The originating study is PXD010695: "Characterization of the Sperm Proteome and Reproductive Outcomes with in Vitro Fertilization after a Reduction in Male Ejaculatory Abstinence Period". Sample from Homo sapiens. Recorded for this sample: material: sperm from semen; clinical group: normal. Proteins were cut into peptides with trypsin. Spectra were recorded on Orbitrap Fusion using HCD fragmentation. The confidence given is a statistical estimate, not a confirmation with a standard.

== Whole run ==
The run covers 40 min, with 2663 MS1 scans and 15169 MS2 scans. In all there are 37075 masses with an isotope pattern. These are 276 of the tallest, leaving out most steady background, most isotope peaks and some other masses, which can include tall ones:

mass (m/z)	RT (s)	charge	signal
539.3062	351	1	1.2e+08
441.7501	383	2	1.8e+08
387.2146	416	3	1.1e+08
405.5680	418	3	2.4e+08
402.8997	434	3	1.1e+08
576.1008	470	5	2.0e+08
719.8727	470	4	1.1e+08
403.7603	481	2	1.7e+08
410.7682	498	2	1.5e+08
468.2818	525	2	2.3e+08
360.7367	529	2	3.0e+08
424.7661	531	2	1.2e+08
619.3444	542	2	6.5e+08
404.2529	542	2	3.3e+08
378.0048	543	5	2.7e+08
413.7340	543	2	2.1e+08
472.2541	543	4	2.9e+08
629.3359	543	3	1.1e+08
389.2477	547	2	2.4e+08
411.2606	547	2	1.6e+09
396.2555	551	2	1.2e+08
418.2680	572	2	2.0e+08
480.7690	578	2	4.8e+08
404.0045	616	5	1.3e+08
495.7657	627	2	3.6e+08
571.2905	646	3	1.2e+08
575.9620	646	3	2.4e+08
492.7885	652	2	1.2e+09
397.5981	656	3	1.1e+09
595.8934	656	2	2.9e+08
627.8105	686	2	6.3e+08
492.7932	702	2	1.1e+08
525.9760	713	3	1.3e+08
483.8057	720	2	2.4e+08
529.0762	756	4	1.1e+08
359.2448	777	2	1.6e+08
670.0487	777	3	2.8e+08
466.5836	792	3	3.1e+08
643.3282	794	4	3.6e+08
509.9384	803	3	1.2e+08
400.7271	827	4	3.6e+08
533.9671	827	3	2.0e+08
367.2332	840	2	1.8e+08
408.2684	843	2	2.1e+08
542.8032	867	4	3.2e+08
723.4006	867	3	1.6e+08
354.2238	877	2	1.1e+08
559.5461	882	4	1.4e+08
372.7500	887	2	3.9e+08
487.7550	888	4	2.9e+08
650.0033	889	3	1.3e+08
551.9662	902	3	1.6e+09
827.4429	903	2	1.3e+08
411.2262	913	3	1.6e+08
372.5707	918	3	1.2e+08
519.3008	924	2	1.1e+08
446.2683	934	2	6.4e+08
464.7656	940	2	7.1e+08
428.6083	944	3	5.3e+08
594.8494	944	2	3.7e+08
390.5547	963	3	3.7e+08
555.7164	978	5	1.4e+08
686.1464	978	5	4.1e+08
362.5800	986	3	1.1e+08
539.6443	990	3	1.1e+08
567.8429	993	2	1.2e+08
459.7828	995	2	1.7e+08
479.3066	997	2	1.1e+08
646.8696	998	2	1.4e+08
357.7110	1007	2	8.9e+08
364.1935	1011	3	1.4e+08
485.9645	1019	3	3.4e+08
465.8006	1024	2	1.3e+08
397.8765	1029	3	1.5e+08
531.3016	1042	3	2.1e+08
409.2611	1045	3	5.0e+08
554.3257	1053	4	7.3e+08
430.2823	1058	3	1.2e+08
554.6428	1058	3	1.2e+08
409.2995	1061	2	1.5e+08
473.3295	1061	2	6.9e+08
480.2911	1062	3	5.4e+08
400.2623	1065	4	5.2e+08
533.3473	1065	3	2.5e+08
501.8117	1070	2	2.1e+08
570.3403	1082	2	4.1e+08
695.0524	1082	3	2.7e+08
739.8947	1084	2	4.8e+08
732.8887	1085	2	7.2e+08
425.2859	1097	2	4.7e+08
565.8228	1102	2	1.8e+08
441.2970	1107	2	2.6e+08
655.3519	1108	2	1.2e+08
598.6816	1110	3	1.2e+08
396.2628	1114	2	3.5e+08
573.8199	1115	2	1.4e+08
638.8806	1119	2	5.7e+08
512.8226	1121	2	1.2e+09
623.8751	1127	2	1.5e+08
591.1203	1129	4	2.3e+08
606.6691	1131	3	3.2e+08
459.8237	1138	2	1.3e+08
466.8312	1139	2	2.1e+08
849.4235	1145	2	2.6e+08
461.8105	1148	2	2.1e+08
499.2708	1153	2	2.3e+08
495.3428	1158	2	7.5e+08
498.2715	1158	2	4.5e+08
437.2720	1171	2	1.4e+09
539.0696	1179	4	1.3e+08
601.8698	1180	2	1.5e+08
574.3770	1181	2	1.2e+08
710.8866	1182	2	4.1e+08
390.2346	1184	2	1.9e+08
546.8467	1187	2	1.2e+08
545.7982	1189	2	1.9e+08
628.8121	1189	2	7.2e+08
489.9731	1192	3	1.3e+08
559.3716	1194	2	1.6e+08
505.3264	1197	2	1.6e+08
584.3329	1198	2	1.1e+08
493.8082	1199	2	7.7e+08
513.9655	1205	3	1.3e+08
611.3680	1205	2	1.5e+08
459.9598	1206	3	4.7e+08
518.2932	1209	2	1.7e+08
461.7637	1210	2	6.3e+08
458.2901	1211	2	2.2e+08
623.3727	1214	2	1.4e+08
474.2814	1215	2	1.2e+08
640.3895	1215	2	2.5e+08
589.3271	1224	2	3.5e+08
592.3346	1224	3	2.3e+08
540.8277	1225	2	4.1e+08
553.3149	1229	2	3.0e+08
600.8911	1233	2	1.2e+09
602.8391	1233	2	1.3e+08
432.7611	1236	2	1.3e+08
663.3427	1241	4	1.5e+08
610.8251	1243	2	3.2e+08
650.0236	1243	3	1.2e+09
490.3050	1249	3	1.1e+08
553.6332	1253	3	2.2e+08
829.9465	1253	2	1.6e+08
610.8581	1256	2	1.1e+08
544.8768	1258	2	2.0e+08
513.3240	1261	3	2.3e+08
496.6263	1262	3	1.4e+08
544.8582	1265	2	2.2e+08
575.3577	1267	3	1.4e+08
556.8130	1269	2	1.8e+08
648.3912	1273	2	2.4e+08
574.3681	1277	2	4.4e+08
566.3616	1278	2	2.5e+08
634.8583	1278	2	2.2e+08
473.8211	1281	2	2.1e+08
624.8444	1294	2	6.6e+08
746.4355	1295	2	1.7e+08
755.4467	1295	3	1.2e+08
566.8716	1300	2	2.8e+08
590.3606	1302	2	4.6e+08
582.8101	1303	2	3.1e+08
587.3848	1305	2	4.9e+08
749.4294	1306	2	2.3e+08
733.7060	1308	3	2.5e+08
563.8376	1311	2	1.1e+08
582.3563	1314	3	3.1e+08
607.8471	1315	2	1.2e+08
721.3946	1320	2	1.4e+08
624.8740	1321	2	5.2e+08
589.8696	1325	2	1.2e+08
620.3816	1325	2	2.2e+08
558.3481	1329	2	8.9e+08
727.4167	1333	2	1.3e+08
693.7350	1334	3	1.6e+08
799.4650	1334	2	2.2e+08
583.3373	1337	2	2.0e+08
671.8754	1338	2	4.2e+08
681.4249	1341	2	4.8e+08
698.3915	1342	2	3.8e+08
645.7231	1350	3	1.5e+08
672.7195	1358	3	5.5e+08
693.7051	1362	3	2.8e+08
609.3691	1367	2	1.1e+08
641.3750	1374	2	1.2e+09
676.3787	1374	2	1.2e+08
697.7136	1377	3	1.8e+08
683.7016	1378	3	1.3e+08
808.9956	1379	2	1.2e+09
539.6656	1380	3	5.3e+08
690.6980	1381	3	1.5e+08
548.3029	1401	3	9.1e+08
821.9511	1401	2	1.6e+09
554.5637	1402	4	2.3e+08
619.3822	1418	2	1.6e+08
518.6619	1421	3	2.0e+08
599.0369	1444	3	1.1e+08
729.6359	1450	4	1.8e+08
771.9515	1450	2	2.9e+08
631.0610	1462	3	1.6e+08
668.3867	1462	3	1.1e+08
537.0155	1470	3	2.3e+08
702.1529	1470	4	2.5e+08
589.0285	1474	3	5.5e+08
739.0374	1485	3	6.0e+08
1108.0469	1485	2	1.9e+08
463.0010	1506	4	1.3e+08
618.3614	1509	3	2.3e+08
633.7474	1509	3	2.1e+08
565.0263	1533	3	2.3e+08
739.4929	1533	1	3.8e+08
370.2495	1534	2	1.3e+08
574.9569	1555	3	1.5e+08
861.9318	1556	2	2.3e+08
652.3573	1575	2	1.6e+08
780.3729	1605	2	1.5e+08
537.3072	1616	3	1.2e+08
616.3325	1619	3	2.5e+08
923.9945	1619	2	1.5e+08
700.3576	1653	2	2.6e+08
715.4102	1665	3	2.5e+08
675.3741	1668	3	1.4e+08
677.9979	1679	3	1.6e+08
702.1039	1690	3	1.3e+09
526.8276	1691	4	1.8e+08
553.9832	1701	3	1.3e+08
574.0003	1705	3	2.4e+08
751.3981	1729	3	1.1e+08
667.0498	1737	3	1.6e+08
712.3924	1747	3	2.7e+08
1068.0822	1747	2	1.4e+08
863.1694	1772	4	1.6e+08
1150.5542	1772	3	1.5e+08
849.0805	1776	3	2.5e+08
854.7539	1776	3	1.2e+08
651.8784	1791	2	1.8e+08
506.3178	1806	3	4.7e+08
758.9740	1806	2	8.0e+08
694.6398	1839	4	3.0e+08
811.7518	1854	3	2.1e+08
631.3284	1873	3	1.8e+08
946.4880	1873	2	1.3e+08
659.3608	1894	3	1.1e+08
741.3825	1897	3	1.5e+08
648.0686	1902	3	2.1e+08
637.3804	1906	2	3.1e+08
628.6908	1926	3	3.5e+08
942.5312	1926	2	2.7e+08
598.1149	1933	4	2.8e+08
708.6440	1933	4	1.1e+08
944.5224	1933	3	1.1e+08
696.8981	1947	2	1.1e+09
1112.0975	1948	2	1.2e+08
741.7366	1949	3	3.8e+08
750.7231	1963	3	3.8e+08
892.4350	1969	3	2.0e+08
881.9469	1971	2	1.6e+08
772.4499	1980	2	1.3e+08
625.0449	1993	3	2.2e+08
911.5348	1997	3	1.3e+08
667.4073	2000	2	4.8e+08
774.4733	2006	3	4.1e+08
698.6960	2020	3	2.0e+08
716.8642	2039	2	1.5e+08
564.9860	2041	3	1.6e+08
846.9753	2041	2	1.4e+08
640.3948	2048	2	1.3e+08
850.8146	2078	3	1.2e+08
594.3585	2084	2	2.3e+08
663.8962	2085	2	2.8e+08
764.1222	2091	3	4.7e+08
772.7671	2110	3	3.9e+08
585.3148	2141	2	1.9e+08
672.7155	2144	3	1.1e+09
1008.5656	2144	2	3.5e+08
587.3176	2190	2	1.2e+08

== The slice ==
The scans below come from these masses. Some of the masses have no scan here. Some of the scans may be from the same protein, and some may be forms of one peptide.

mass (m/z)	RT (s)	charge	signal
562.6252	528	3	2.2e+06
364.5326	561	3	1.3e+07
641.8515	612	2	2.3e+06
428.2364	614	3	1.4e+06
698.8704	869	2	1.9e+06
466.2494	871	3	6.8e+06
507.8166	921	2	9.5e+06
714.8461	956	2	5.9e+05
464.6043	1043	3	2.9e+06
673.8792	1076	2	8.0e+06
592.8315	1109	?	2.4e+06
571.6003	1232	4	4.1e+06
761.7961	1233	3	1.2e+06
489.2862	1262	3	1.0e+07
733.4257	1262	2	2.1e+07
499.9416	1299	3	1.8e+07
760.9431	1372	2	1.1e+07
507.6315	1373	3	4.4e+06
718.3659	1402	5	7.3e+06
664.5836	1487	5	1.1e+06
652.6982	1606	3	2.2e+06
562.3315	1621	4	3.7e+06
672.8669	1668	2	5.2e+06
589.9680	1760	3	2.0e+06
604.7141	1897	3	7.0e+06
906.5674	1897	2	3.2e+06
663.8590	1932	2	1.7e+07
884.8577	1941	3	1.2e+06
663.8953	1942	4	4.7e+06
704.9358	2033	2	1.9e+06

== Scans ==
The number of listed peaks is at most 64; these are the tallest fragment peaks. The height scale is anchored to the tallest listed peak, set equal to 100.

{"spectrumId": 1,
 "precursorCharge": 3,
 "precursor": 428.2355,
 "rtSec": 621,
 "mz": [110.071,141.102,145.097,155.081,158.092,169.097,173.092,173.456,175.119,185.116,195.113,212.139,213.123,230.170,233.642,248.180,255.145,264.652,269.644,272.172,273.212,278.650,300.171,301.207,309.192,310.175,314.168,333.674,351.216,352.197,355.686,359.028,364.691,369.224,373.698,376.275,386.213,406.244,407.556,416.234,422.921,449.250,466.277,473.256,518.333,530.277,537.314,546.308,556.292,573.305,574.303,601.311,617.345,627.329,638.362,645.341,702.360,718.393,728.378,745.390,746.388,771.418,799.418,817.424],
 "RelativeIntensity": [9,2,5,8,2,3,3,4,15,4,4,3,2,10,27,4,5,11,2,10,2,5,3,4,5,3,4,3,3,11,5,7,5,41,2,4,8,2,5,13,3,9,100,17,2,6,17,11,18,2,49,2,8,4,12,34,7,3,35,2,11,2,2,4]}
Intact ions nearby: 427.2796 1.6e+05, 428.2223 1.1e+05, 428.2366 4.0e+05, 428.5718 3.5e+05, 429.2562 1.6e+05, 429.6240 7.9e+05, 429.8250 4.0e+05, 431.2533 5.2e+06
Assigned peaks: 466.277 y4 | 574.303 b4 | 369.224 y3 | 728.378 b6-H2O | 645.341 b5 | 233.642 y4 2+ | 556.292 b4-H2O | 537.314 y5 | 473.256 b3 | 175.119 y1 | 416.234 b2 | 638.362 y6 | 546.308 a4 | 746.388 b6 | 352.197 y3-NH3 | 272.172 y2 | 230.170 whole tag | 449.250 y4-NH3 | 617.345 a5 | 155.081 internal TA-H2O | 255.145 y2-NH3 | 145.097 internal TA-CO | 301.207 b1 | 195.113 internal PP | 817.424 b7 | 627.329 b5-H2O | 185.116 y3 2+ | 173.092 internal TA | 718.393 a6 | 351.216 y3-H2O | 169.097 internal AP | 799.418 b7-H2O | 141.102 internal AP-CO | 273.212 a1 | 158.092 y1-NH3
Matches:
#1 (+229.16)-ADGTATAPPPR (confidence 0.99)

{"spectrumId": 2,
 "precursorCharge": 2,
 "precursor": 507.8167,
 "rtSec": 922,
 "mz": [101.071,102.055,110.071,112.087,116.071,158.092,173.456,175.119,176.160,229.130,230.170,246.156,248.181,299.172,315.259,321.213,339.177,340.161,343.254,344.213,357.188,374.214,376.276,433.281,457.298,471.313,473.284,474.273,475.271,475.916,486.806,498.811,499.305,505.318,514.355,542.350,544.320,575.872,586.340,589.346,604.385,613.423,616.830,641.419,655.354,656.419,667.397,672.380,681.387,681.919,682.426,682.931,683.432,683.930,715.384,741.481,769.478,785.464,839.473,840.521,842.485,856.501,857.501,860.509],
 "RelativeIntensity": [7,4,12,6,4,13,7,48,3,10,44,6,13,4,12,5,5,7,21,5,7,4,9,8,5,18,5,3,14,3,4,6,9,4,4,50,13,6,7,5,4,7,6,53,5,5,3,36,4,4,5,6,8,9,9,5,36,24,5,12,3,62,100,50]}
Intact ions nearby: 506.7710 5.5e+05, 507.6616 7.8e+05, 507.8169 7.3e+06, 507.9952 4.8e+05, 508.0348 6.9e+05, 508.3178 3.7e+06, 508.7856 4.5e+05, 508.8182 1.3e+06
Assigned peaks: 641.419 b4 | 542.350 b3 | 175.119 y1 | 230.170 whole tag | 769.478 b5 | 672.380 y6 | 343.254 b1 | 471.313 b2 | 158.092 y1-NH3 | 544.320 y5 | 315.259 a1 | 840.521 b6 | 229.130 y2-NH3 | 499.305 precursor-NH3 2+ | 357.188 y3-NH3 | 101.071 imm. Q | 613.423 a4 | 112.087 imm. R-NH3 | 246.156 y2 | 498.811 precursor-H2O 2+ | 473.284 y4 | 741.481 a5 | 655.354 y6-NH3 | 514.355 a3 | 374.214 y3 | 299.172 internal QAV
Matches:
#1 (+229.16)-LQAVQAR (confidence 0.99)

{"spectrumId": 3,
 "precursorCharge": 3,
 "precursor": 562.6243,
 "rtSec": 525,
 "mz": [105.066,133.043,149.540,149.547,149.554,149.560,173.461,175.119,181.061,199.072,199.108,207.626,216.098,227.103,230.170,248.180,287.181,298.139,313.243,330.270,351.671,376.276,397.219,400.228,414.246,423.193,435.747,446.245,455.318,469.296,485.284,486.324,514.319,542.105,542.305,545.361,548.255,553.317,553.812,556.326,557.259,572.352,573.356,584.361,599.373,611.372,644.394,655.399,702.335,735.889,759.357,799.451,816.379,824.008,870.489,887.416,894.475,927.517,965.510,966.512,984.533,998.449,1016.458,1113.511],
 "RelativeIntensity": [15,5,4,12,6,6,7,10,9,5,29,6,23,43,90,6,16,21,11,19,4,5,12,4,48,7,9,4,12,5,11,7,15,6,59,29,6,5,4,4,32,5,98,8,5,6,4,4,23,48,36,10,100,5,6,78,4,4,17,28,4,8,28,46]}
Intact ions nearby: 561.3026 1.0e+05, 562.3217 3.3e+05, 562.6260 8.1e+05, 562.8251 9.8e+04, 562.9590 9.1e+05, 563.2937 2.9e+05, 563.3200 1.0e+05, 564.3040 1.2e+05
Assigned peaks: none made
Matches: no confident match

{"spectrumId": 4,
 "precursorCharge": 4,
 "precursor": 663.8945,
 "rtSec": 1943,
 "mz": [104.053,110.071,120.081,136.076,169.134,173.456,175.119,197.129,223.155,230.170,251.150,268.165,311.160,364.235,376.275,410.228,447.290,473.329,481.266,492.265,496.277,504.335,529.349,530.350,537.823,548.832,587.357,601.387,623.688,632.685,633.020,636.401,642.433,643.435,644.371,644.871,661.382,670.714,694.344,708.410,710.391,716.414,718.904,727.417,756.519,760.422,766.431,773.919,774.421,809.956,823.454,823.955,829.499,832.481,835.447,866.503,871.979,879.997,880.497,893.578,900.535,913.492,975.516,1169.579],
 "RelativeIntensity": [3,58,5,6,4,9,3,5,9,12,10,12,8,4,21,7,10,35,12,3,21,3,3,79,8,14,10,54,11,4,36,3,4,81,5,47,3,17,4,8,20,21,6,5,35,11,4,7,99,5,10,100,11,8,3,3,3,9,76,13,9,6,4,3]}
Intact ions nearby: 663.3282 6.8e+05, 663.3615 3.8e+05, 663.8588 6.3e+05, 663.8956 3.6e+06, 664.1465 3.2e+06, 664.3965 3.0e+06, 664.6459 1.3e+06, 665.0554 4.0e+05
Assigned peaks: 823.955 b10 2+ | 774.421 b9 2+ | 643.435 y4 | 530.350 y3 | 880.497 b11 2+ | 110.071 imm. H | 644.871 b7 2+ | 633.020 b12 3+ | 473.329 y2 | 756.519 y5 | 376.275 y1 | 710.391 b8 2+ | 670.714 b13 3+ | 893.578 y6 | 230.170 whole tag | 268.165 internal LGP | 251.150 internal LH | 587.357 b6 2+ | 447.290 y6 2+ | 223.155 internal LH-CO | 708.410 b14 3+ | 537.823 b5 2+ | 727.417 b15 3+ | 364.235 internal LHL | 104.053 imm. M | 871.979 b11-NH3 2+
Matches:
#1 (+229.16)-MIK(+229.16)NEVDMQVLHLLGPK(+229.16) (confidence 0.99)

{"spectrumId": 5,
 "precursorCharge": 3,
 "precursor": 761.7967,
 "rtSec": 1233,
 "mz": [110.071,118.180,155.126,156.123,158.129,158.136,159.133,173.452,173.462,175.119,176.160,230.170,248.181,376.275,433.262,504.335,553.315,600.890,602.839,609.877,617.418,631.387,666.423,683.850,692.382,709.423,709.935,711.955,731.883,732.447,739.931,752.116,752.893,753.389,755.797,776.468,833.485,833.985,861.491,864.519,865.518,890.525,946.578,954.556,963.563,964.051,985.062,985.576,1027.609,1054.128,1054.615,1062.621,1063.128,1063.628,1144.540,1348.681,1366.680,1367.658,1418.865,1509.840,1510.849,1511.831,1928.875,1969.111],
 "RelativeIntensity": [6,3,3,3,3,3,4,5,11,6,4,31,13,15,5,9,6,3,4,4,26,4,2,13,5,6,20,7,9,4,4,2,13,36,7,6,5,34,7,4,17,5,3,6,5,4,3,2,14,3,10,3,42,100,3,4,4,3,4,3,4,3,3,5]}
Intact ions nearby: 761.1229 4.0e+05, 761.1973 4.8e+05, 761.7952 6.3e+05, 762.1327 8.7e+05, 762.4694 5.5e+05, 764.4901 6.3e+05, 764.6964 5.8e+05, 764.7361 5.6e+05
Assigned peaks: 833.985 b8 2+ | 230.170 whole tag | 617.418 y3 | 709.935 y8 2+ | 865.518 b3 | 376.275 y1 | 504.335 y2 | 861.491 y5 | 755.797 precursor-H2O 3+ | 711.955 b6 2+ | 776.468 b7 2+ | 954.556 b10 2+ | 433.262 b3 2+ | 890.525 b9 2+ | 1418.865 y8 | 732.447 y4 | 609.877 y6 2+ | 666.423 y7 2+
Matches:
#1 (+229.16)-YK(+229.16)DSLK(+229.16)EDIQK(+229.16) (confidence 0.99)

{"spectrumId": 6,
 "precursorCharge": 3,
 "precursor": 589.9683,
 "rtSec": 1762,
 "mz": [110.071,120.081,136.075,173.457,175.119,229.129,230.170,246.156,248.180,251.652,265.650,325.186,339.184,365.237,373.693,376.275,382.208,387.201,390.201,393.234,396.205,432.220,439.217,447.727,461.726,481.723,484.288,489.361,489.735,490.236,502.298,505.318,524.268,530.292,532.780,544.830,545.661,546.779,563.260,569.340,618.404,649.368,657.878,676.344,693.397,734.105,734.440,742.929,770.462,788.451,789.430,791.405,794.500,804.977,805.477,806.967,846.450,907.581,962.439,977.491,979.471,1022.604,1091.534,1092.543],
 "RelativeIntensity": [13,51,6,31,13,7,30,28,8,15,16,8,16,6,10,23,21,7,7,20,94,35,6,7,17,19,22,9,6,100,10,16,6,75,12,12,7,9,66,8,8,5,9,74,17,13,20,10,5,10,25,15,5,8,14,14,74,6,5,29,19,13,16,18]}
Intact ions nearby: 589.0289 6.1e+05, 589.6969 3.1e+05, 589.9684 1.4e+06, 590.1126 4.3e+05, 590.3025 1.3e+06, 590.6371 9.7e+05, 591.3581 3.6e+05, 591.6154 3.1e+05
Assigned peaks: 490.236 b6 2+ | 396.205 b4 2+ | 530.292 b2 | 846.450 y8 | 676.344 y6 | 563.260 y5 | 120.081 imm. F | 432.220 y4 | 230.170 whole tag | 977.491 y9 | 246.156 y2 | 789.430 y7 | 393.234 b1 | 979.471 b6 | 481.723 b6-NH3 2+ | 1092.543 b7 | 461.726 b5 2+ | 265.650 b2 2+ | 339.184 b3 2+ | 1091.534 y10 | 791.405 b4 | 175.119 y1 | 110.071 imm. H | 502.298 a2 | 546.779 b7 2+ | 229.129 y2-NH3 | 387.201 b4-H2O 2+ | 136.075 imm. Y | 365.237 a1 | 649.368 a3 | 962.439 b6-NH3
Matches:
#1 (+229.16)-YHFNMGLLMGEAR (confidence 0.99)

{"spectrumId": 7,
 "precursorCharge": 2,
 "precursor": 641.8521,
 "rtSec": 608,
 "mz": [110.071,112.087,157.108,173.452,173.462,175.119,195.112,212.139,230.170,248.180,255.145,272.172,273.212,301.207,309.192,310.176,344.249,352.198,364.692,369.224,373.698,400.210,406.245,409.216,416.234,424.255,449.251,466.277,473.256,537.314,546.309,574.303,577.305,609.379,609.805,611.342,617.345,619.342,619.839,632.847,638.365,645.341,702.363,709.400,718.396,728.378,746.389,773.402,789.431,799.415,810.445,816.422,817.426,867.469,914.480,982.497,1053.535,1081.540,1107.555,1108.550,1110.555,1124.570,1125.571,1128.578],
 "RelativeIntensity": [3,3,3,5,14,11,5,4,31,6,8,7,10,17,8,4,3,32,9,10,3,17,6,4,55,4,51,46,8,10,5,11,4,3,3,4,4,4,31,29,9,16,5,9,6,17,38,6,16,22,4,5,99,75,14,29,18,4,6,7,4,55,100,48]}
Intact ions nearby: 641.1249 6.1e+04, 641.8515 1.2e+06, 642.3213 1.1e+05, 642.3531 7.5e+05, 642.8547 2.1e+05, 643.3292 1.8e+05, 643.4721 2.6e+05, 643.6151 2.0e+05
The same neutral mass as scan 1, in a different charge state and at about the same time. Recurring here: scan 1's b6, b7, y1, y2, y3, y4, y5 and y6.
Assigned peaks: 817.426 b7 | 867.469 y9 | 416.234 b2 | 449.251 y4-NH3 | 466.277 y4 | 746.389 b6 | 352.198 y3-NH3 | 230.170 whole tag | 632.847 precursor-H2O 2+ | 982.497 y10 | 799.415 b7-H2O | 301.207 b1 | 728.378 b6-H2O | 789.431 a7 | 645.341 b5 | 914.480 b8 | 175.119 y1 | 574.303 b4 | 537.314 y5 | 273.212 a1 | 369.224 y3 | 709.400 y7 | 638.365 y6 | 255.145 y2-NH3 | 473.256 b3 | 272.172 y2 | 718.396 a6 | 546.309 a4 | 195.112 internal PP | 617.345 a5 | 810.445 y8 | 112.087 imm. R-NH3 | 157.108 y1-H2O
Matches:
#1 (+229.16)-ADGTATAPPPR (confidence 0.99)

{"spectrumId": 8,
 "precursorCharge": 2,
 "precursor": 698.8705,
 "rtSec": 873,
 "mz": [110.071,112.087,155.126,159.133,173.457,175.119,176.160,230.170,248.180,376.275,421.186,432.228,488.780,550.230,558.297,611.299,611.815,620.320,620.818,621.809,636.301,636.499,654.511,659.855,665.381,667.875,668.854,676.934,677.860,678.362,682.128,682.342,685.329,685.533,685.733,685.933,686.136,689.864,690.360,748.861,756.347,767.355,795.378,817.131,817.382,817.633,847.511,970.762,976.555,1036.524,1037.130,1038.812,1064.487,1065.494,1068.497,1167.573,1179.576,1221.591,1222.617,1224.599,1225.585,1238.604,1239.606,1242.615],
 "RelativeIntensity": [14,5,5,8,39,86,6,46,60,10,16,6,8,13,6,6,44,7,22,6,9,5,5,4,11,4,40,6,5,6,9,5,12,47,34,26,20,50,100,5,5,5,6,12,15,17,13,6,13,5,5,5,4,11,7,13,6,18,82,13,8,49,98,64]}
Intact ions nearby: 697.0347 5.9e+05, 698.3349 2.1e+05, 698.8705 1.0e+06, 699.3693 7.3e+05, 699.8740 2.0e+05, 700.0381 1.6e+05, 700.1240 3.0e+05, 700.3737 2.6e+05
Assigned peaks: 690.360 precursor-NH3 2+ | 175.119 y1 | 1222.617 b6 | 689.864 precursor-H2O 2+ | 230.170 whole tag | 611.815 b6 2+ | 421.186 y3 | 550.230 y4 | 847.511 b3 | 976.555 b4 | 488.780 b4 2+ | 1036.524 y6 | 112.087 imm. R-NH3
Matches:
#1 (+229.16)-MK(+229.16)EEMDR (confidence 0.90)

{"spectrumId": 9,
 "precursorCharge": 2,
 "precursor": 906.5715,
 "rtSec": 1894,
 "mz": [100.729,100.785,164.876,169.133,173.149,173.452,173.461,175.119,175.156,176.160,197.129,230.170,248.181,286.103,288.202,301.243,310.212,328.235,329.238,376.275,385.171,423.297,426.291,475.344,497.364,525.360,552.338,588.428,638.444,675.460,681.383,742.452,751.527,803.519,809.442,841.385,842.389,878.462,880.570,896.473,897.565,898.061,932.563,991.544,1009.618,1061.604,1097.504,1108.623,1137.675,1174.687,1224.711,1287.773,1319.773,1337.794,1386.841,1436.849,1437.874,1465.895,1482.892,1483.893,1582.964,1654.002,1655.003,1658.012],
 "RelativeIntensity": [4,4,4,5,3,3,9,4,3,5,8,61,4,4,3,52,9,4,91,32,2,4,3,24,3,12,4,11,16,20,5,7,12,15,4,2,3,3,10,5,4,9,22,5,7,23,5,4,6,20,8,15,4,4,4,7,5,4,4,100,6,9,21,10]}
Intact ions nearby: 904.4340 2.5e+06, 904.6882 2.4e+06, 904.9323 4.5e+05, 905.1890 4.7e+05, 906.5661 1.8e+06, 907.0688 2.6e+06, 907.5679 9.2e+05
Assigned peaks: 1483.893 y11 | 329.238 b1 | 230.170 whole tag | 301.243 a1 | 376.275 y1 | 475.344 y2 | 1061.604 y7 | 932.563 y6 | 1174.687 y8 | 675.460 y4 | 638.444 b4 | 803.519 y5 | 1287.773 y9 | 751.527 b5 | 525.360 b3 | 588.428 y3 | 880.570 b6 | 310.212 internal PVL | 898.061 precursor-NH3 2+ | 197.129 internal PV | 1224.711 b9 | 742.452 y11 2+ | 1009.618 b7 | 1436.849 b11 | 1137.675 b8 | 681.383 internal PVLLEE | 169.133 internal PV-CO | 1465.895 y11-H2O | 552.338 internal PVLLE | 1319.773 b10-H2O | 1386.841 y10 | 897.565 precursor-H2O 2+ | 423.297 internal PVLL | 1337.794 b10 | 497.364 a3 | 426.291 b2
Matches:
#1 (+229.16)-VPVLLEEQSIVK(+229.16) (confidence 0.99)

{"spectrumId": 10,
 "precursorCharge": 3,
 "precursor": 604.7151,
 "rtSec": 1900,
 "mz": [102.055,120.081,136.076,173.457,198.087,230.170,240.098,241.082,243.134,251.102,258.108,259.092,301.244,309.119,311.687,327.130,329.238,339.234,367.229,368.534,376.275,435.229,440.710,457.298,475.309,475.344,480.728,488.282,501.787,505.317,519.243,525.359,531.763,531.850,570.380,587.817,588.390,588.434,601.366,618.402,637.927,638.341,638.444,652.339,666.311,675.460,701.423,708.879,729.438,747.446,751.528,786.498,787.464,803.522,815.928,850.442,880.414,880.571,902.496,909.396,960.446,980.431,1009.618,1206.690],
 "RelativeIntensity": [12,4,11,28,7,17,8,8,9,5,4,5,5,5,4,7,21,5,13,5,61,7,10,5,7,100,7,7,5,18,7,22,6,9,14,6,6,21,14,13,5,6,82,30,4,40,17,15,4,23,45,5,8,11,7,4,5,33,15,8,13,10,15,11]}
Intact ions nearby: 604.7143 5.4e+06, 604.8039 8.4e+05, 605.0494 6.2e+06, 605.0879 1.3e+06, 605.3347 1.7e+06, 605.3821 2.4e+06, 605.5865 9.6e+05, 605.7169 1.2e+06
The same neutral mass as scan 9, in a different charge state and at about the same time. The peaks in common include that scan's b5, b6, b7, y1, y2, y3, y4 and y5.
Assigned peaks: 475.344 y2 | 638.444 b4 | 376.275 y1 | 751.528 b5 | 675.460 y4 | 880.571 b6 | 525.359 b3 | 329.238 b1 | 588.434 y3 | 230.170 whole tag | 1009.618 b7 | 102.055 imm. E | 1206.690 b9-H2O | 803.522 y5 | 243.134 internal LE | 241.082 internal EE-H2O | 240.098 internal EQ-H2O | 259.092 internal EE | 786.498 y5-NH3 | 301.244 a1 | 258.108 internal EQ
Matches:
#1 (+229.16)-VPVLLEEQSIVK(+229.16) (confidence 0.99)

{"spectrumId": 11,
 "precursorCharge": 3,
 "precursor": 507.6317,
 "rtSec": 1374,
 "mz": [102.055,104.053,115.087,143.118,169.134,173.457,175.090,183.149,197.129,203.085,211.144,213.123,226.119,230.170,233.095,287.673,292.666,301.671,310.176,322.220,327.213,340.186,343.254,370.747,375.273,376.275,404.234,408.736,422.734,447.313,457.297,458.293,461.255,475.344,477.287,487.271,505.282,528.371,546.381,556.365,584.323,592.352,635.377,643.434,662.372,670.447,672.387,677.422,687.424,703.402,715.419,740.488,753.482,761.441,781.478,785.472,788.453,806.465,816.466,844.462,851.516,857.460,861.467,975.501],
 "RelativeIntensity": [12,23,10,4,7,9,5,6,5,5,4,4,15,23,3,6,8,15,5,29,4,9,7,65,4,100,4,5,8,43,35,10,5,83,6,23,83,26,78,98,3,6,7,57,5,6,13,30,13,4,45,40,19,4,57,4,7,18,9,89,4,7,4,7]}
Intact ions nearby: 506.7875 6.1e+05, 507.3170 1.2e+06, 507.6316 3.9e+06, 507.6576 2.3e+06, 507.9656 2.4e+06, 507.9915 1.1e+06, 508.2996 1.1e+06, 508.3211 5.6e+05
Assigned peaks: 376.275 y1 | 844.462 b6 | 505.282 b3 | 475.344 y2 | 546.381 y3 | 715.419 b5 | 677.422 y4 | 528.371 y3-H2O | 487.271 b3-H2O | 230.170 whole tag | 104.053 imm. M | 806.465 y5 | 687.424 a5 | 102.055 imm. E | 816.466 a6 | 340.186 internal PIE | 788.453 y5-H2O | 975.501 b7 | 477.287 a3 | 183.149 internal PI-CO | 203.085 internal MA | 175.090 internal MA-CO | 404.234 b2 | 211.144 internal PI | 584.323 b4-H2O
Matches:
#1 (+229.16)-SSTPIEMAVK(+229.16) (confidence 0.99)
Probable second peptide in the scan: (+229.16)-LNVPQPPVAK(+229.16)/3 at m/z 507.66, with 447.313 y2 | 457.297 b2 | 556.365 b3 | 643.434 y4 | 740.488 y5 | 781.478 b5

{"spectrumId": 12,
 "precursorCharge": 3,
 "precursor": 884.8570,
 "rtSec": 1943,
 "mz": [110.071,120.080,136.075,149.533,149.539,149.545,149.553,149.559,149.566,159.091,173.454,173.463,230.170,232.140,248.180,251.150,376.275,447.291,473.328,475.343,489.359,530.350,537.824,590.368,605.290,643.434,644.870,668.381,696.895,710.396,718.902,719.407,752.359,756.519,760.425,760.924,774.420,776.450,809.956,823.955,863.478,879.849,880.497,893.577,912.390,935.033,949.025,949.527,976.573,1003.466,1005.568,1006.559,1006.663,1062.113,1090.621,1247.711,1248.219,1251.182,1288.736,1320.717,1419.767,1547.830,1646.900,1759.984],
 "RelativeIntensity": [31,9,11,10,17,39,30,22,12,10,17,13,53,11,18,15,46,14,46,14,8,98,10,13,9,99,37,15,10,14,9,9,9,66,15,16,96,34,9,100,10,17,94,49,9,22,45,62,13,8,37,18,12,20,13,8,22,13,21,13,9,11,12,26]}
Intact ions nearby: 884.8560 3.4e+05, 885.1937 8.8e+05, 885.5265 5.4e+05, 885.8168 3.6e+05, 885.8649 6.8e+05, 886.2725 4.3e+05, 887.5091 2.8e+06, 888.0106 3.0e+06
Same neutral mass as scan 4, in a different charge state and at about the same time. Recurring here: scan 4's b11 2+, y1, y2, y3, y4, y5, y6 and y6 2+.
Assigned peaks: 823.955 b10 2+ | 643.434 y4 | 530.350 y3 | 774.420 b9 2+ | 880.497 b11 2+ | 756.519 y5 | 949.527 b12 2+ iso1 | 230.170 whole tag | 893.577 y6 | 473.328 y2 | 376.275 y1 | 949.025 b12 2+ | 644.870 b7 2+ | 1005.568 b13 2+ | 110.071 imm. H | 1759.984 b11 | 1288.736 b7 | 1062.113 b14 2+ | 251.150 internal LH | 710.396 b8 2+ | 447.291 y6 2+ | 1090.621 b15 2+ | 1006.663 y7 | 1646.900 b10 | 1547.830 b9 | 537.824 b5 2+ | 1419.767 b8
Matches:
#1 (+229.16)-MIK(+229.16)NEVDMQVLHLLGPK(+229.16) (confidence 0.99)

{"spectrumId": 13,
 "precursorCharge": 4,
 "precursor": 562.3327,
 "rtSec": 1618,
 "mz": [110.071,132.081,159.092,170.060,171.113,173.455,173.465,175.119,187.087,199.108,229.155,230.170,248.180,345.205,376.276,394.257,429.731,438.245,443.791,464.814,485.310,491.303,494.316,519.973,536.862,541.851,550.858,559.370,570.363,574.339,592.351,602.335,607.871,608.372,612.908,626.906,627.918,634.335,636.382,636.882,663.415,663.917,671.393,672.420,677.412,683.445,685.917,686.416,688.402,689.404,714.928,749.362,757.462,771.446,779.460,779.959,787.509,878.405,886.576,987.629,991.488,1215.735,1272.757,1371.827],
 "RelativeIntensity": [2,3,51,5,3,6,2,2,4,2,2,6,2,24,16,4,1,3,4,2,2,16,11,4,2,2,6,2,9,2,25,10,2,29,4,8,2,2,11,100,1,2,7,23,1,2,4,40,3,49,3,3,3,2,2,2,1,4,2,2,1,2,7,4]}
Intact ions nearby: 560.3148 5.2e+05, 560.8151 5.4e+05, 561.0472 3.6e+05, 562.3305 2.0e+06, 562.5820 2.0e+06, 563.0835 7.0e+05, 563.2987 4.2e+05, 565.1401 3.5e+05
Assigned peaks: 636.882 b8 2+ | 159.092 imm. W | 689.404 y4 | 686.416 b9 2+ | 608.372 b7 2+ | 592.351 y3 | 345.205 y4 2+ | 491.303 y2 | 376.276 y1 | 494.316 b5 2+ | 671.393 y4-H2O | 1272.757 b8 | 230.170 whole tag | 550.858 b6 2+ | 394.257 b3 2+ | 1371.827 b9 | 443.791 b4 2+ | 438.245 y5 2+ | 171.113 internal PT-CO | 199.108 internal PT | 574.339 y3-H2O | 779.959 b10 2+ iso1 | 485.310 b5-H2O 2+ | 541.851 b6-H2O 2+ | 779.460 b10 2+ | 1215.735 b7 | 886.576 b4 | 987.629 b5 | 787.509 b3 | 677.412 b9-H2O 2+ | 429.731 y5-NH3 2+
Matches:
#1 (+229.16)-K(+229.16)AEVTLDGVWPTDK(+229.16) (confidence 0.99)
Probable second peptide in the scan: (+229.16)-VEK(+229.16)IPGGIIEDSC(+57.02)VLR/4 at m/z 561.58, with 175.119 y1 | 634.335 y5 | 749.362 y6 | 878.405 y7 | 991.488 y8

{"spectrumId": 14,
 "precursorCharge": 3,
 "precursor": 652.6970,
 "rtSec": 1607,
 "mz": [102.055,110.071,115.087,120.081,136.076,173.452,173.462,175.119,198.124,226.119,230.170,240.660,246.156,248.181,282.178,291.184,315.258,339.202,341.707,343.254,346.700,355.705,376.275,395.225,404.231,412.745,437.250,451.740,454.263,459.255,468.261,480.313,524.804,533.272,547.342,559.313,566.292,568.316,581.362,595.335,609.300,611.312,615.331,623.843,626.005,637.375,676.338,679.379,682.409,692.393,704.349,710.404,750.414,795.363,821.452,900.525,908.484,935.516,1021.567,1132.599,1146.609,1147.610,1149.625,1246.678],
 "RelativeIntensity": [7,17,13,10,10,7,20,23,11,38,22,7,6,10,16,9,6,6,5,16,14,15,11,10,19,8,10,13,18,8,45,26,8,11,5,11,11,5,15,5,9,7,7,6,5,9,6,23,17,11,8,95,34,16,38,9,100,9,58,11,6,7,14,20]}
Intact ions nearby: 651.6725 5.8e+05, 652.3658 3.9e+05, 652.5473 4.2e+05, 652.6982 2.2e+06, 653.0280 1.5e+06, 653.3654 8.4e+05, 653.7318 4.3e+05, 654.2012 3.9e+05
Assigned peaks: 908.484 y8 | 710.404 b4 | 1021.567 y9 | 468.261 b6 2+ | 226.119 internal PQ | 821.452 y7 | 750.414 y6 | 480.313 b2 | 679.379 y5 | 175.119 y1 | 230.170 whole tag | 1246.678 y11 | 404.231 b5 2+ | 110.071 imm. H | 682.409 a4 | 343.254 b1 | 282.178 b3-H2O 2+ | 355.705 b4 2+ | 581.362 b3 | 1149.625 y10 | 346.700 b4-H2O 2+ | 566.292 y4 | 559.313 b8-H2O 2+ | 1132.599 y10-NH3 | 198.124 internal PQ-CO | 692.393 b4-H2O | 136.076 imm. Y | 437.250 y3 | 395.225 b5-H2O 2+ | 291.184 b3 2+ | 935.516 b6 | 459.255 b6-H2O 2+ | 524.804 b7 2+ | 240.660 b2 2+ | 615.331 y11-NH3 2+ | 102.055 imm. E | 339.202 internal PQL | 623.843 y11 2+ | 315.258 a1 | 568.316 b8 2+
Matches:
#1 (+229.16)-IHTEPQLSAALEYVR (confidence 0.99)

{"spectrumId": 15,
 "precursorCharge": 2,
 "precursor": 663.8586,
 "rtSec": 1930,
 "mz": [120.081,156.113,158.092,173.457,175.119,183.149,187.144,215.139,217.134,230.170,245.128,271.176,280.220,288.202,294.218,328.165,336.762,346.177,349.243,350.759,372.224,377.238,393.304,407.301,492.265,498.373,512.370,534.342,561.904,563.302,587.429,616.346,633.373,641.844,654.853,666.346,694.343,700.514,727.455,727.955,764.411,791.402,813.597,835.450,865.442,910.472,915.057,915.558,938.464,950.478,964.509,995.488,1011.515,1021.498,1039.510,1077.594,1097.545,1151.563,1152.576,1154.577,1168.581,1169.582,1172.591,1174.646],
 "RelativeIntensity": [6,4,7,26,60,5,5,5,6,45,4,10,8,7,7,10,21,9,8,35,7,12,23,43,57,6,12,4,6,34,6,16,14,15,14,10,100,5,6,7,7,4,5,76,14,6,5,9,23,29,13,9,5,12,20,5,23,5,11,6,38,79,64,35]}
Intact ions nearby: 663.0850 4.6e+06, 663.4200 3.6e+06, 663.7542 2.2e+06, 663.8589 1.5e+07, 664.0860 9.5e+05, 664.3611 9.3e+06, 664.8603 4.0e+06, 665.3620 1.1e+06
Assigned peaks: 694.343 b4 | 835.450 y7 | 175.119 y1 | 492.265 b2 | 230.170 whole tag | 563.302 b3 | 950.478 y8 | 938.464 b6 | 1039.510 b7 | 616.346 y5-NH3 | 654.853 precursor-H2O 2+ | 633.373 y5 | 1021.498 b7-H2O | 377.238 b1 | 271.176 y2-NH3 | 666.346 a4 | 328.165 internal PFT-H2O | 346.177 internal PFT | 349.243 a1 | 372.224 y3-NH3 | 764.411 y6 | 158.092 y1-NH3 | 288.202 y2 | 910.472 a6 | 217.134 internal PF-CO | 120.081 imm. F | 187.144 internal TL-CO | 1011.515 a7 | 215.139 internal TL | 791.402 b5 | 245.128 internal PF
Matches:
#1 (+229.16)-FDAMPFTLR (confidence 0.99)
Probable second peptide in the scan: (+229.16)-K(+229.16)LLPLVSDEVFIR/3 at m/z 663.09, with 534.342 y4 | 700.514 b2 | 813.597 b3 | 865.442 y7 | 964.509 y8 | 1077.594 y9 | 1174.646 y10

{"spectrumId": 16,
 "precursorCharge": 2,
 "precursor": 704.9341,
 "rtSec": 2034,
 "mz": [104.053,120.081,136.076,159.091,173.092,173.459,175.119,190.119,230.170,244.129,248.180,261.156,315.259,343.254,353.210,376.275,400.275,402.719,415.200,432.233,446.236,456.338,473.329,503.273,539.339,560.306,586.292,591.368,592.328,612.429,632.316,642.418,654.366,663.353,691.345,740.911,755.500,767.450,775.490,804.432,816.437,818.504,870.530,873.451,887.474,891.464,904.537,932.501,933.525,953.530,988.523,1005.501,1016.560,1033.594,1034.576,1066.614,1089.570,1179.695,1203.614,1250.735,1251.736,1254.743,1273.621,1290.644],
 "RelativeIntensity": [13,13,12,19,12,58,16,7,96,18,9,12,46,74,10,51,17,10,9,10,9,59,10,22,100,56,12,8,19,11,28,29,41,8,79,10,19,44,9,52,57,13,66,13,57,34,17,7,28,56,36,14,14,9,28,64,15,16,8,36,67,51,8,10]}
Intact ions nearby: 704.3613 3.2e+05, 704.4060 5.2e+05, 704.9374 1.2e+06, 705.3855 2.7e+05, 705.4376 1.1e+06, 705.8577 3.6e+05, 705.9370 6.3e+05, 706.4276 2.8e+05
Assigned peaks: 230.170 whole tag | 343.254 b1 | 1066.614 y6 | 456.338 b2 | 953.530 y5 | 376.275 y1 | 315.259 a1 | 904.537 b5 | 1016.560 b6-NH3 | 136.076 imm. Y | 612.429 b3 | 775.490 b4 | 1033.594 b6
Matches:
#1 (+229.16)-LLRYEEK(+229.16) (confidence 0.75)

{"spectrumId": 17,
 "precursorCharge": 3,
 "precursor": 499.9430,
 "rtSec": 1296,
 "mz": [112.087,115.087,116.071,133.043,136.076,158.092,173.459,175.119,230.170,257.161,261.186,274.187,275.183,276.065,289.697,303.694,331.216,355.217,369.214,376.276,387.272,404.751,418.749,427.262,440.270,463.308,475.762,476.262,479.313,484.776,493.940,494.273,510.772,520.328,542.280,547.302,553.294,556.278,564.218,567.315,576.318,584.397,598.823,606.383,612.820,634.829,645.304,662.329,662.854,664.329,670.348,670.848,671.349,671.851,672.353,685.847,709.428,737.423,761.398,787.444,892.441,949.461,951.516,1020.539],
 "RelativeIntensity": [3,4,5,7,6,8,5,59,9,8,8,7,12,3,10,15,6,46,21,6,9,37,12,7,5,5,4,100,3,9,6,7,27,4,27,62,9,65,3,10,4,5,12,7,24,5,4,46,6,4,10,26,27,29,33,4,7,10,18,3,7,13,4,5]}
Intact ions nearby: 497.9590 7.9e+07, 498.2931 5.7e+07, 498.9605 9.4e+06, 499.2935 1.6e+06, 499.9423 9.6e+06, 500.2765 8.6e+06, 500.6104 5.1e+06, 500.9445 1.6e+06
Assigned peaks: none made
Matches: no peptide assigned

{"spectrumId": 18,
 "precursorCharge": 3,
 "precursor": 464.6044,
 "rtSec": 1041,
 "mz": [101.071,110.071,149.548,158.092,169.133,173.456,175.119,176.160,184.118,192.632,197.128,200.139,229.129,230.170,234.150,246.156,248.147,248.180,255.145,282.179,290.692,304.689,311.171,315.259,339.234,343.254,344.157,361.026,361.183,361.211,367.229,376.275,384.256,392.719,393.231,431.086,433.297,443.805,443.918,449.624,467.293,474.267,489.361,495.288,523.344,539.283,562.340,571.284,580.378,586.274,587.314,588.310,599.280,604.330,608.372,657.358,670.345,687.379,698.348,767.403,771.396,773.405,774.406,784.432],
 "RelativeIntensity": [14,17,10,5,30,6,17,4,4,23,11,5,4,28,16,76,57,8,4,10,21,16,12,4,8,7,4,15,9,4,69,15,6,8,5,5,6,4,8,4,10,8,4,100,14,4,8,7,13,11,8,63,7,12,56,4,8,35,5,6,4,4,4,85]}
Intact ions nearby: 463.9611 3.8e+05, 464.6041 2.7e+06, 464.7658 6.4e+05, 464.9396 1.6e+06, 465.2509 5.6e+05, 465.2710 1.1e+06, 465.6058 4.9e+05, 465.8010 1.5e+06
Assigned peaks: 495.288 b2 | 784.432 y7 | 246.156 y2 | 367.229 b1 | 588.310 y5 | 248.147 b2 2+ | 608.372 b3 | 687.379 y6 | 169.133 internal PV-CO | 230.170 whole tag | 175.119 y1 | 110.071 imm. H | 304.689 b3 2+ | 101.071 imm. Q | 580.378 a3 | 311.171 internal PVN | 197.128 internal PV | 467.293 a2 | 361.183 y3 | 392.719 y7 2+ | 339.234 a1 | 474.267 y4 | 670.345 y6-NH3 | 571.284 y5-NH3 | 767.403 y7-NH3 | 158.092 y1-NH3 | 539.283 internal PVNID | 184.118 b1 2+ | 344.157 y3-NH3 | 229.129 y2-NH3
Matches:
#1 (+229.16)-HQLPVNIDAR (confidence 0.99)

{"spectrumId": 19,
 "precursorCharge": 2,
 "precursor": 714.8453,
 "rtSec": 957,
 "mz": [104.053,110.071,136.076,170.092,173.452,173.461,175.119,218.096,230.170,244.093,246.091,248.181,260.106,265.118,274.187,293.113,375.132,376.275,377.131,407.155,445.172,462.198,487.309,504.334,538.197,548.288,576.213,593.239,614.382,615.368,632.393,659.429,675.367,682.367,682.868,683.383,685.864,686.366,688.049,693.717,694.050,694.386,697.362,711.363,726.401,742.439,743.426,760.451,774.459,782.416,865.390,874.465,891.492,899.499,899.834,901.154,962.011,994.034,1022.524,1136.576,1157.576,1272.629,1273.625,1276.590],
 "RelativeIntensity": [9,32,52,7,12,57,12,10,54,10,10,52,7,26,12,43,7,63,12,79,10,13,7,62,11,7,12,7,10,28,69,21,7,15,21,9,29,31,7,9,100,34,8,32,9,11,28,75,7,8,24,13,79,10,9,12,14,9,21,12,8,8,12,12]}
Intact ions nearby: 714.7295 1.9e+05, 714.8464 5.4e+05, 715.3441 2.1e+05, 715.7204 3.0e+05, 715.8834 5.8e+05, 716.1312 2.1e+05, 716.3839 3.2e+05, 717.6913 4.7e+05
Assigned peaks: 407.155 b3 | 891.492 y5 | 760.451 y4 | 632.393 y3 | 376.275 y1 | 504.334 y2 | 230.170 whole tag | 136.076 imm. Y | 293.113 b2 | 743.426 y4-NH3 | 615.368 y3-NH3 | 265.118 a2 | 1022.524 y6 | 874.465 y5-NH3 | 1136.576 y7 | 377.131 internal NMM | 538.197 b4 | 742.439 y4-H2O | 246.091 internal NM | 614.382 y3-H2O | 218.096 internal NM-CO | 244.093 internal EN | 104.053 imm. M | 487.309 y2-NH3 | 375.132 internal ENM | 260.106 internal MQ
Matches:
#1 YENMMQQQK(+229.16) (confidence 0.99)

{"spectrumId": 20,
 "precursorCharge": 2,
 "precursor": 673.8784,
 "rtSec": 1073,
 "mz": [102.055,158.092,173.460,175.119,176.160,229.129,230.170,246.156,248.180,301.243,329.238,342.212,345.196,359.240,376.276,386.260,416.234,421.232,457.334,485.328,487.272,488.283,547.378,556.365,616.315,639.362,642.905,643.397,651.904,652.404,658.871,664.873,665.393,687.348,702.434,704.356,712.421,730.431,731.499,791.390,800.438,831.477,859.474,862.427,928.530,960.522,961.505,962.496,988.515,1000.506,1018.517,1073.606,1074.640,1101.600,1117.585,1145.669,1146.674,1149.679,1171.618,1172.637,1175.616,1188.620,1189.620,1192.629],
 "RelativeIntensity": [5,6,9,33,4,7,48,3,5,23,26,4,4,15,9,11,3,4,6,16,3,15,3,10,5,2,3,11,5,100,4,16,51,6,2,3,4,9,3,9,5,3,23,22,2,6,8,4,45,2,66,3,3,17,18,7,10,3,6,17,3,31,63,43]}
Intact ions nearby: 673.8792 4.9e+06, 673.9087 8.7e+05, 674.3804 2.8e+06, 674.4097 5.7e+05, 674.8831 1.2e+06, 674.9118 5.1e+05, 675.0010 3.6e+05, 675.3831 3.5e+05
Assigned peaks: 1018.517 y10 | 230.170 whole tag | 988.515 b8 | 175.119 y1 | 329.238 b1 | 301.243 a1 | 859.474 b7 | 862.427 y8 | 1172.637 b10 | 1101.600 b9 | 485.328 b3 | 664.873 precursor-H2O 2+ | 359.240 y3 | 488.283 y4 | 386.260 b2 | 643.397 b5 | 556.365 b4 | 791.390 y7 | 730.431 b6 | 229.129 y2-NH3 | 457.334 a3 | 960.522 a8 | 158.092 y1-NH3 | 102.055 imm. E | 712.421 b6-H2O | 342.212 y3-NH3 | 246.156 y2 | 831.477 a7 | 704.356 y6 | 1073.606 a9 | 1000.506 y10-H2O | 702.434 a6
Matches:
#1 (+229.16)-VGVASSEELAR (confidence 0.99)

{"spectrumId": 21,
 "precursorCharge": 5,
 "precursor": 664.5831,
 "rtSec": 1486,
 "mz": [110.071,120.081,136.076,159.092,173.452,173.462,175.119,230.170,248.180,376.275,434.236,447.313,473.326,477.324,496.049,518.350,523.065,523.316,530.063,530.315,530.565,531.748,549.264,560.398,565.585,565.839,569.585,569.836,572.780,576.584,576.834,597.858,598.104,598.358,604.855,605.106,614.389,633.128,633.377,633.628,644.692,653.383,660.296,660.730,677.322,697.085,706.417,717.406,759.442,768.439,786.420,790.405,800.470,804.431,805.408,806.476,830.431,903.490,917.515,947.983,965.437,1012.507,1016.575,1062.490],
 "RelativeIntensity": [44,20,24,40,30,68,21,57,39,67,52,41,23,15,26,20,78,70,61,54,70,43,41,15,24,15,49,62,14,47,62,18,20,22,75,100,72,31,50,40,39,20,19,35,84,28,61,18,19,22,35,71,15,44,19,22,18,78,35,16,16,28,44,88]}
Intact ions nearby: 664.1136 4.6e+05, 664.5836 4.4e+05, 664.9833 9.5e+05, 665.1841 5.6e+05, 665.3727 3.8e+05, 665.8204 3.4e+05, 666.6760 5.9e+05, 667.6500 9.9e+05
Assigned peaks: 677.322 y6 | 903.490 y8 | 614.389 b7 2+ | 790.405 y7 | 706.417 b12 3+ | 230.170 whole tag | 434.236 y4 | 110.071 imm. H | 1016.575 y9 | 549.264 y5 | 159.092 imm. W | 660.730 b11 3+ | 768.439 b13 3+ | 175.119 y1 | 660.296 y6-NH3
Matches:
#1 (+229.16)-AK(+229.16)ELIVN(+0.98)HEK(+229.16)EHWLLIQDASTR (confidence 0.80)

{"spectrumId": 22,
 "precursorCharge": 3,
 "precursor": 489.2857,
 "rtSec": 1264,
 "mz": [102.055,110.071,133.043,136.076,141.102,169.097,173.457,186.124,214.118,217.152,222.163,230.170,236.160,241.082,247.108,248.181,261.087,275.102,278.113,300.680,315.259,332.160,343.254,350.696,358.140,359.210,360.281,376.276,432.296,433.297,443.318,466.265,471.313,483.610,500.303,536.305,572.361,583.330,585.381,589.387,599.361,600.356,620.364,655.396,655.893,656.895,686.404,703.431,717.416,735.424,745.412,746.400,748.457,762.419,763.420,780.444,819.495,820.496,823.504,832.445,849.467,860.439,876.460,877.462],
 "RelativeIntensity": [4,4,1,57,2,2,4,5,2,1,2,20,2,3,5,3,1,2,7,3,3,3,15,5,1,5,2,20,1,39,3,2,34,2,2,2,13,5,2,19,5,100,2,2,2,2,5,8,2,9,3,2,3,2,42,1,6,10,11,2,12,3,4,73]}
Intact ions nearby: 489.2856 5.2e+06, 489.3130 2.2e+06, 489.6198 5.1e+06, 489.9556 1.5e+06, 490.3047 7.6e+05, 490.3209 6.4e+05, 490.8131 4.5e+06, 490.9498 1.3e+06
Assigned peaks: 600.356 b3 | 877.462 b5 | 136.076 imm. Y | 763.420 b4 | 433.297 y2 | 471.313 b2 | 230.170 whole tag | 376.276 y1 | 589.387 y4 | 343.254 b1 | 572.361 a3 | 849.467 y6-NH3 | 735.424 a4 | 703.431 y5 | 278.113 internal YN | 186.124 internal NV-CO | 686.404 y5-NH3 | 583.330 b3-NH3 | 102.055 imm. E | 860.439 b5-NH3 | 745.412 b4-H2O | 443.318 a2 | 315.259 a1 | 483.610 precursor-NH3 3+ | 214.118 internal NV | 746.400 b4-NH3 | 217.152 y2 2+
Matches:
#1 (+229.16)-LQEYNVGGK(+229.16) (confidence 0.99)

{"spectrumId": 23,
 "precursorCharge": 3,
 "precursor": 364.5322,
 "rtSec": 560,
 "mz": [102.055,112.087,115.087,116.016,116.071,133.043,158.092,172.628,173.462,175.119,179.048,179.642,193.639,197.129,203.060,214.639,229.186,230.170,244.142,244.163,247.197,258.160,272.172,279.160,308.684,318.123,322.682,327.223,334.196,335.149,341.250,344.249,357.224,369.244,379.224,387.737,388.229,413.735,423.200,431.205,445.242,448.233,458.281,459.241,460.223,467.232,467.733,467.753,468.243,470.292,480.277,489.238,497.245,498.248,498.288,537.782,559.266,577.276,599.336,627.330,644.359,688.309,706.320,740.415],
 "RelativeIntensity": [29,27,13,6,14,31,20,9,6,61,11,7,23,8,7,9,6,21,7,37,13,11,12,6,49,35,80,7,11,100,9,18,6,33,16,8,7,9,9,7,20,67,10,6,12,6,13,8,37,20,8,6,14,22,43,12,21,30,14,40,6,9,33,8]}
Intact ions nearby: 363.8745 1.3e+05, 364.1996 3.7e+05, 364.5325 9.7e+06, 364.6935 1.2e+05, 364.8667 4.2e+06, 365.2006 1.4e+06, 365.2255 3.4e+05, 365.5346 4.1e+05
Assigned peaks: 335.149 y2 | 448.233 y3 | 175.119 y1 | 318.123 y2-NH3 | 133.043 imm. C(cam) | 102.055 imm. E | 112.087 imm. R-NH3 | 230.170 whole tag | 158.092 y1-NH3 | 327.223 b1 | 431.205 y3-NH3
Matches:
#1 (+229.16)-PTESLC(+57.02)R (confidence 0.40)

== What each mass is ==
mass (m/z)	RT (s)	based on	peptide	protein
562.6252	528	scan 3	unknown	-
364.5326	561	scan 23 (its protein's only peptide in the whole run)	(+229.16)-PTESLC(+57.02)R (only a guess)	INTS14, if the peptide is right (rests on one peptide)
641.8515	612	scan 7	(+229.16)-ADGTATAPPPR	HUWE1
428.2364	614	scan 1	(+229.16)-ADGTATAPPPR	HUWE1
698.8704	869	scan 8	(+229.16)-MK(+229.16)EEMDR	TSG101
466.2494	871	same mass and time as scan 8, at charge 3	(+229.16)-MK(+229.16)EEMDR	TSG101
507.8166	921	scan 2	(+229.16)-LQAVQAR	HUWE1
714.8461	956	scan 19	YENMMQQQK(+229.16)	CFAP43
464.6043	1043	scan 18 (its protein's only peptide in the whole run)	(+229.16)-HQLPVNIDAR	SOWAHC (rests on one peptide)
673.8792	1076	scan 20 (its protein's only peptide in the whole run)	(+229.16)-VGVASSEELAR	SNAP29 (rests on one peptide)
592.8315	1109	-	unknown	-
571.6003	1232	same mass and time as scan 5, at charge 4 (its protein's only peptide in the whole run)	(+229.16)-YK(+229.16)DSLK(+229.16)EDIQK(+229.16)	ALG13 (rests on one peptide)
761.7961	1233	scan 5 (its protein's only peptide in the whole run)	(+229.16)-YK(+229.16)DSLK(+229.16)EDIQK(+229.16)	ALG13 (rests on one peptide)
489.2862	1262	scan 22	(+229.16)-LQEYNVGGK(+229.16)	BAG6
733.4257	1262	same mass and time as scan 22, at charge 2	(+229.16)-LQEYNVGGK(+229.16)	BAG6
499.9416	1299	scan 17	unknown	-
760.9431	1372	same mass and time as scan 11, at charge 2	(+229.16)-SSTPIEMAVK(+229.16)	CTPS2
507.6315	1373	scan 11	(+229.16)-SSTPIEMAVK(+229.16)	CTPS2
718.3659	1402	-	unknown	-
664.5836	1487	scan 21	(+229.16)-AK(+229.16)ELIVN(+0.98)HEK(+229.16)EHWLLIQDASTR (uncertain)	CFAP43, if the peptide is right
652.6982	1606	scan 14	(+229.16)-IHTEPQLSAALEYVR	QARS1
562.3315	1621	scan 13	(+229.16)-K(+229.16)AEVTLDGVWPTDK(+229.16)	NUP98
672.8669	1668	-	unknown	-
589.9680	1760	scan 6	(+229.16)-YHFNMGLLMGEAR	QARS1
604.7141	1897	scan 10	(+229.16)-VPVLLEEQSIVK(+229.16)	CTPS2
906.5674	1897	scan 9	(+229.16)-VPVLLEEQSIVK(+229.16)	CTPS2
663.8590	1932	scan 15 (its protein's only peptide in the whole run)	(+229.16)-FDAMPFTLR	PA2G4 (rests on one peptide)
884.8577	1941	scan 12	(+229.16)-MIK(+229.16)NEVDMQVLHLLGPK(+229.16)	QARS1
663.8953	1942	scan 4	(+229.16)-MIK(+229.16)NEVDMQVLHLLGPK(+229.16)	QARS1
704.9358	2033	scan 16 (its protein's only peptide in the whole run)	(+229.16)-LLRYEEK(+229.16) (uncertain)	DNAH14, if the peptide is right (rests on one peptide)

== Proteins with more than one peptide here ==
- Scans 1, 2 and 7: 2 peptides of E3 ubiquitin-protein ligase HUWE1 (HUWE1, Q7Z6Z7). These scans cover residues 274-280 and 707-717 of its 4374 residues.
- Scans 4, 6, 12 and 14: 3 peptides of Glutamine--tRNA ligase (QARS1, P47897). These scans cover residues 81-95, 142-154 and 164-180 of its 775 residues.
- Scans 9, 10 and 11: 2 peptides of CTP synthase 2 (CTPS2, Q9NRF8). These scans cover residues 218-227 and 253-264 of its 586 residues.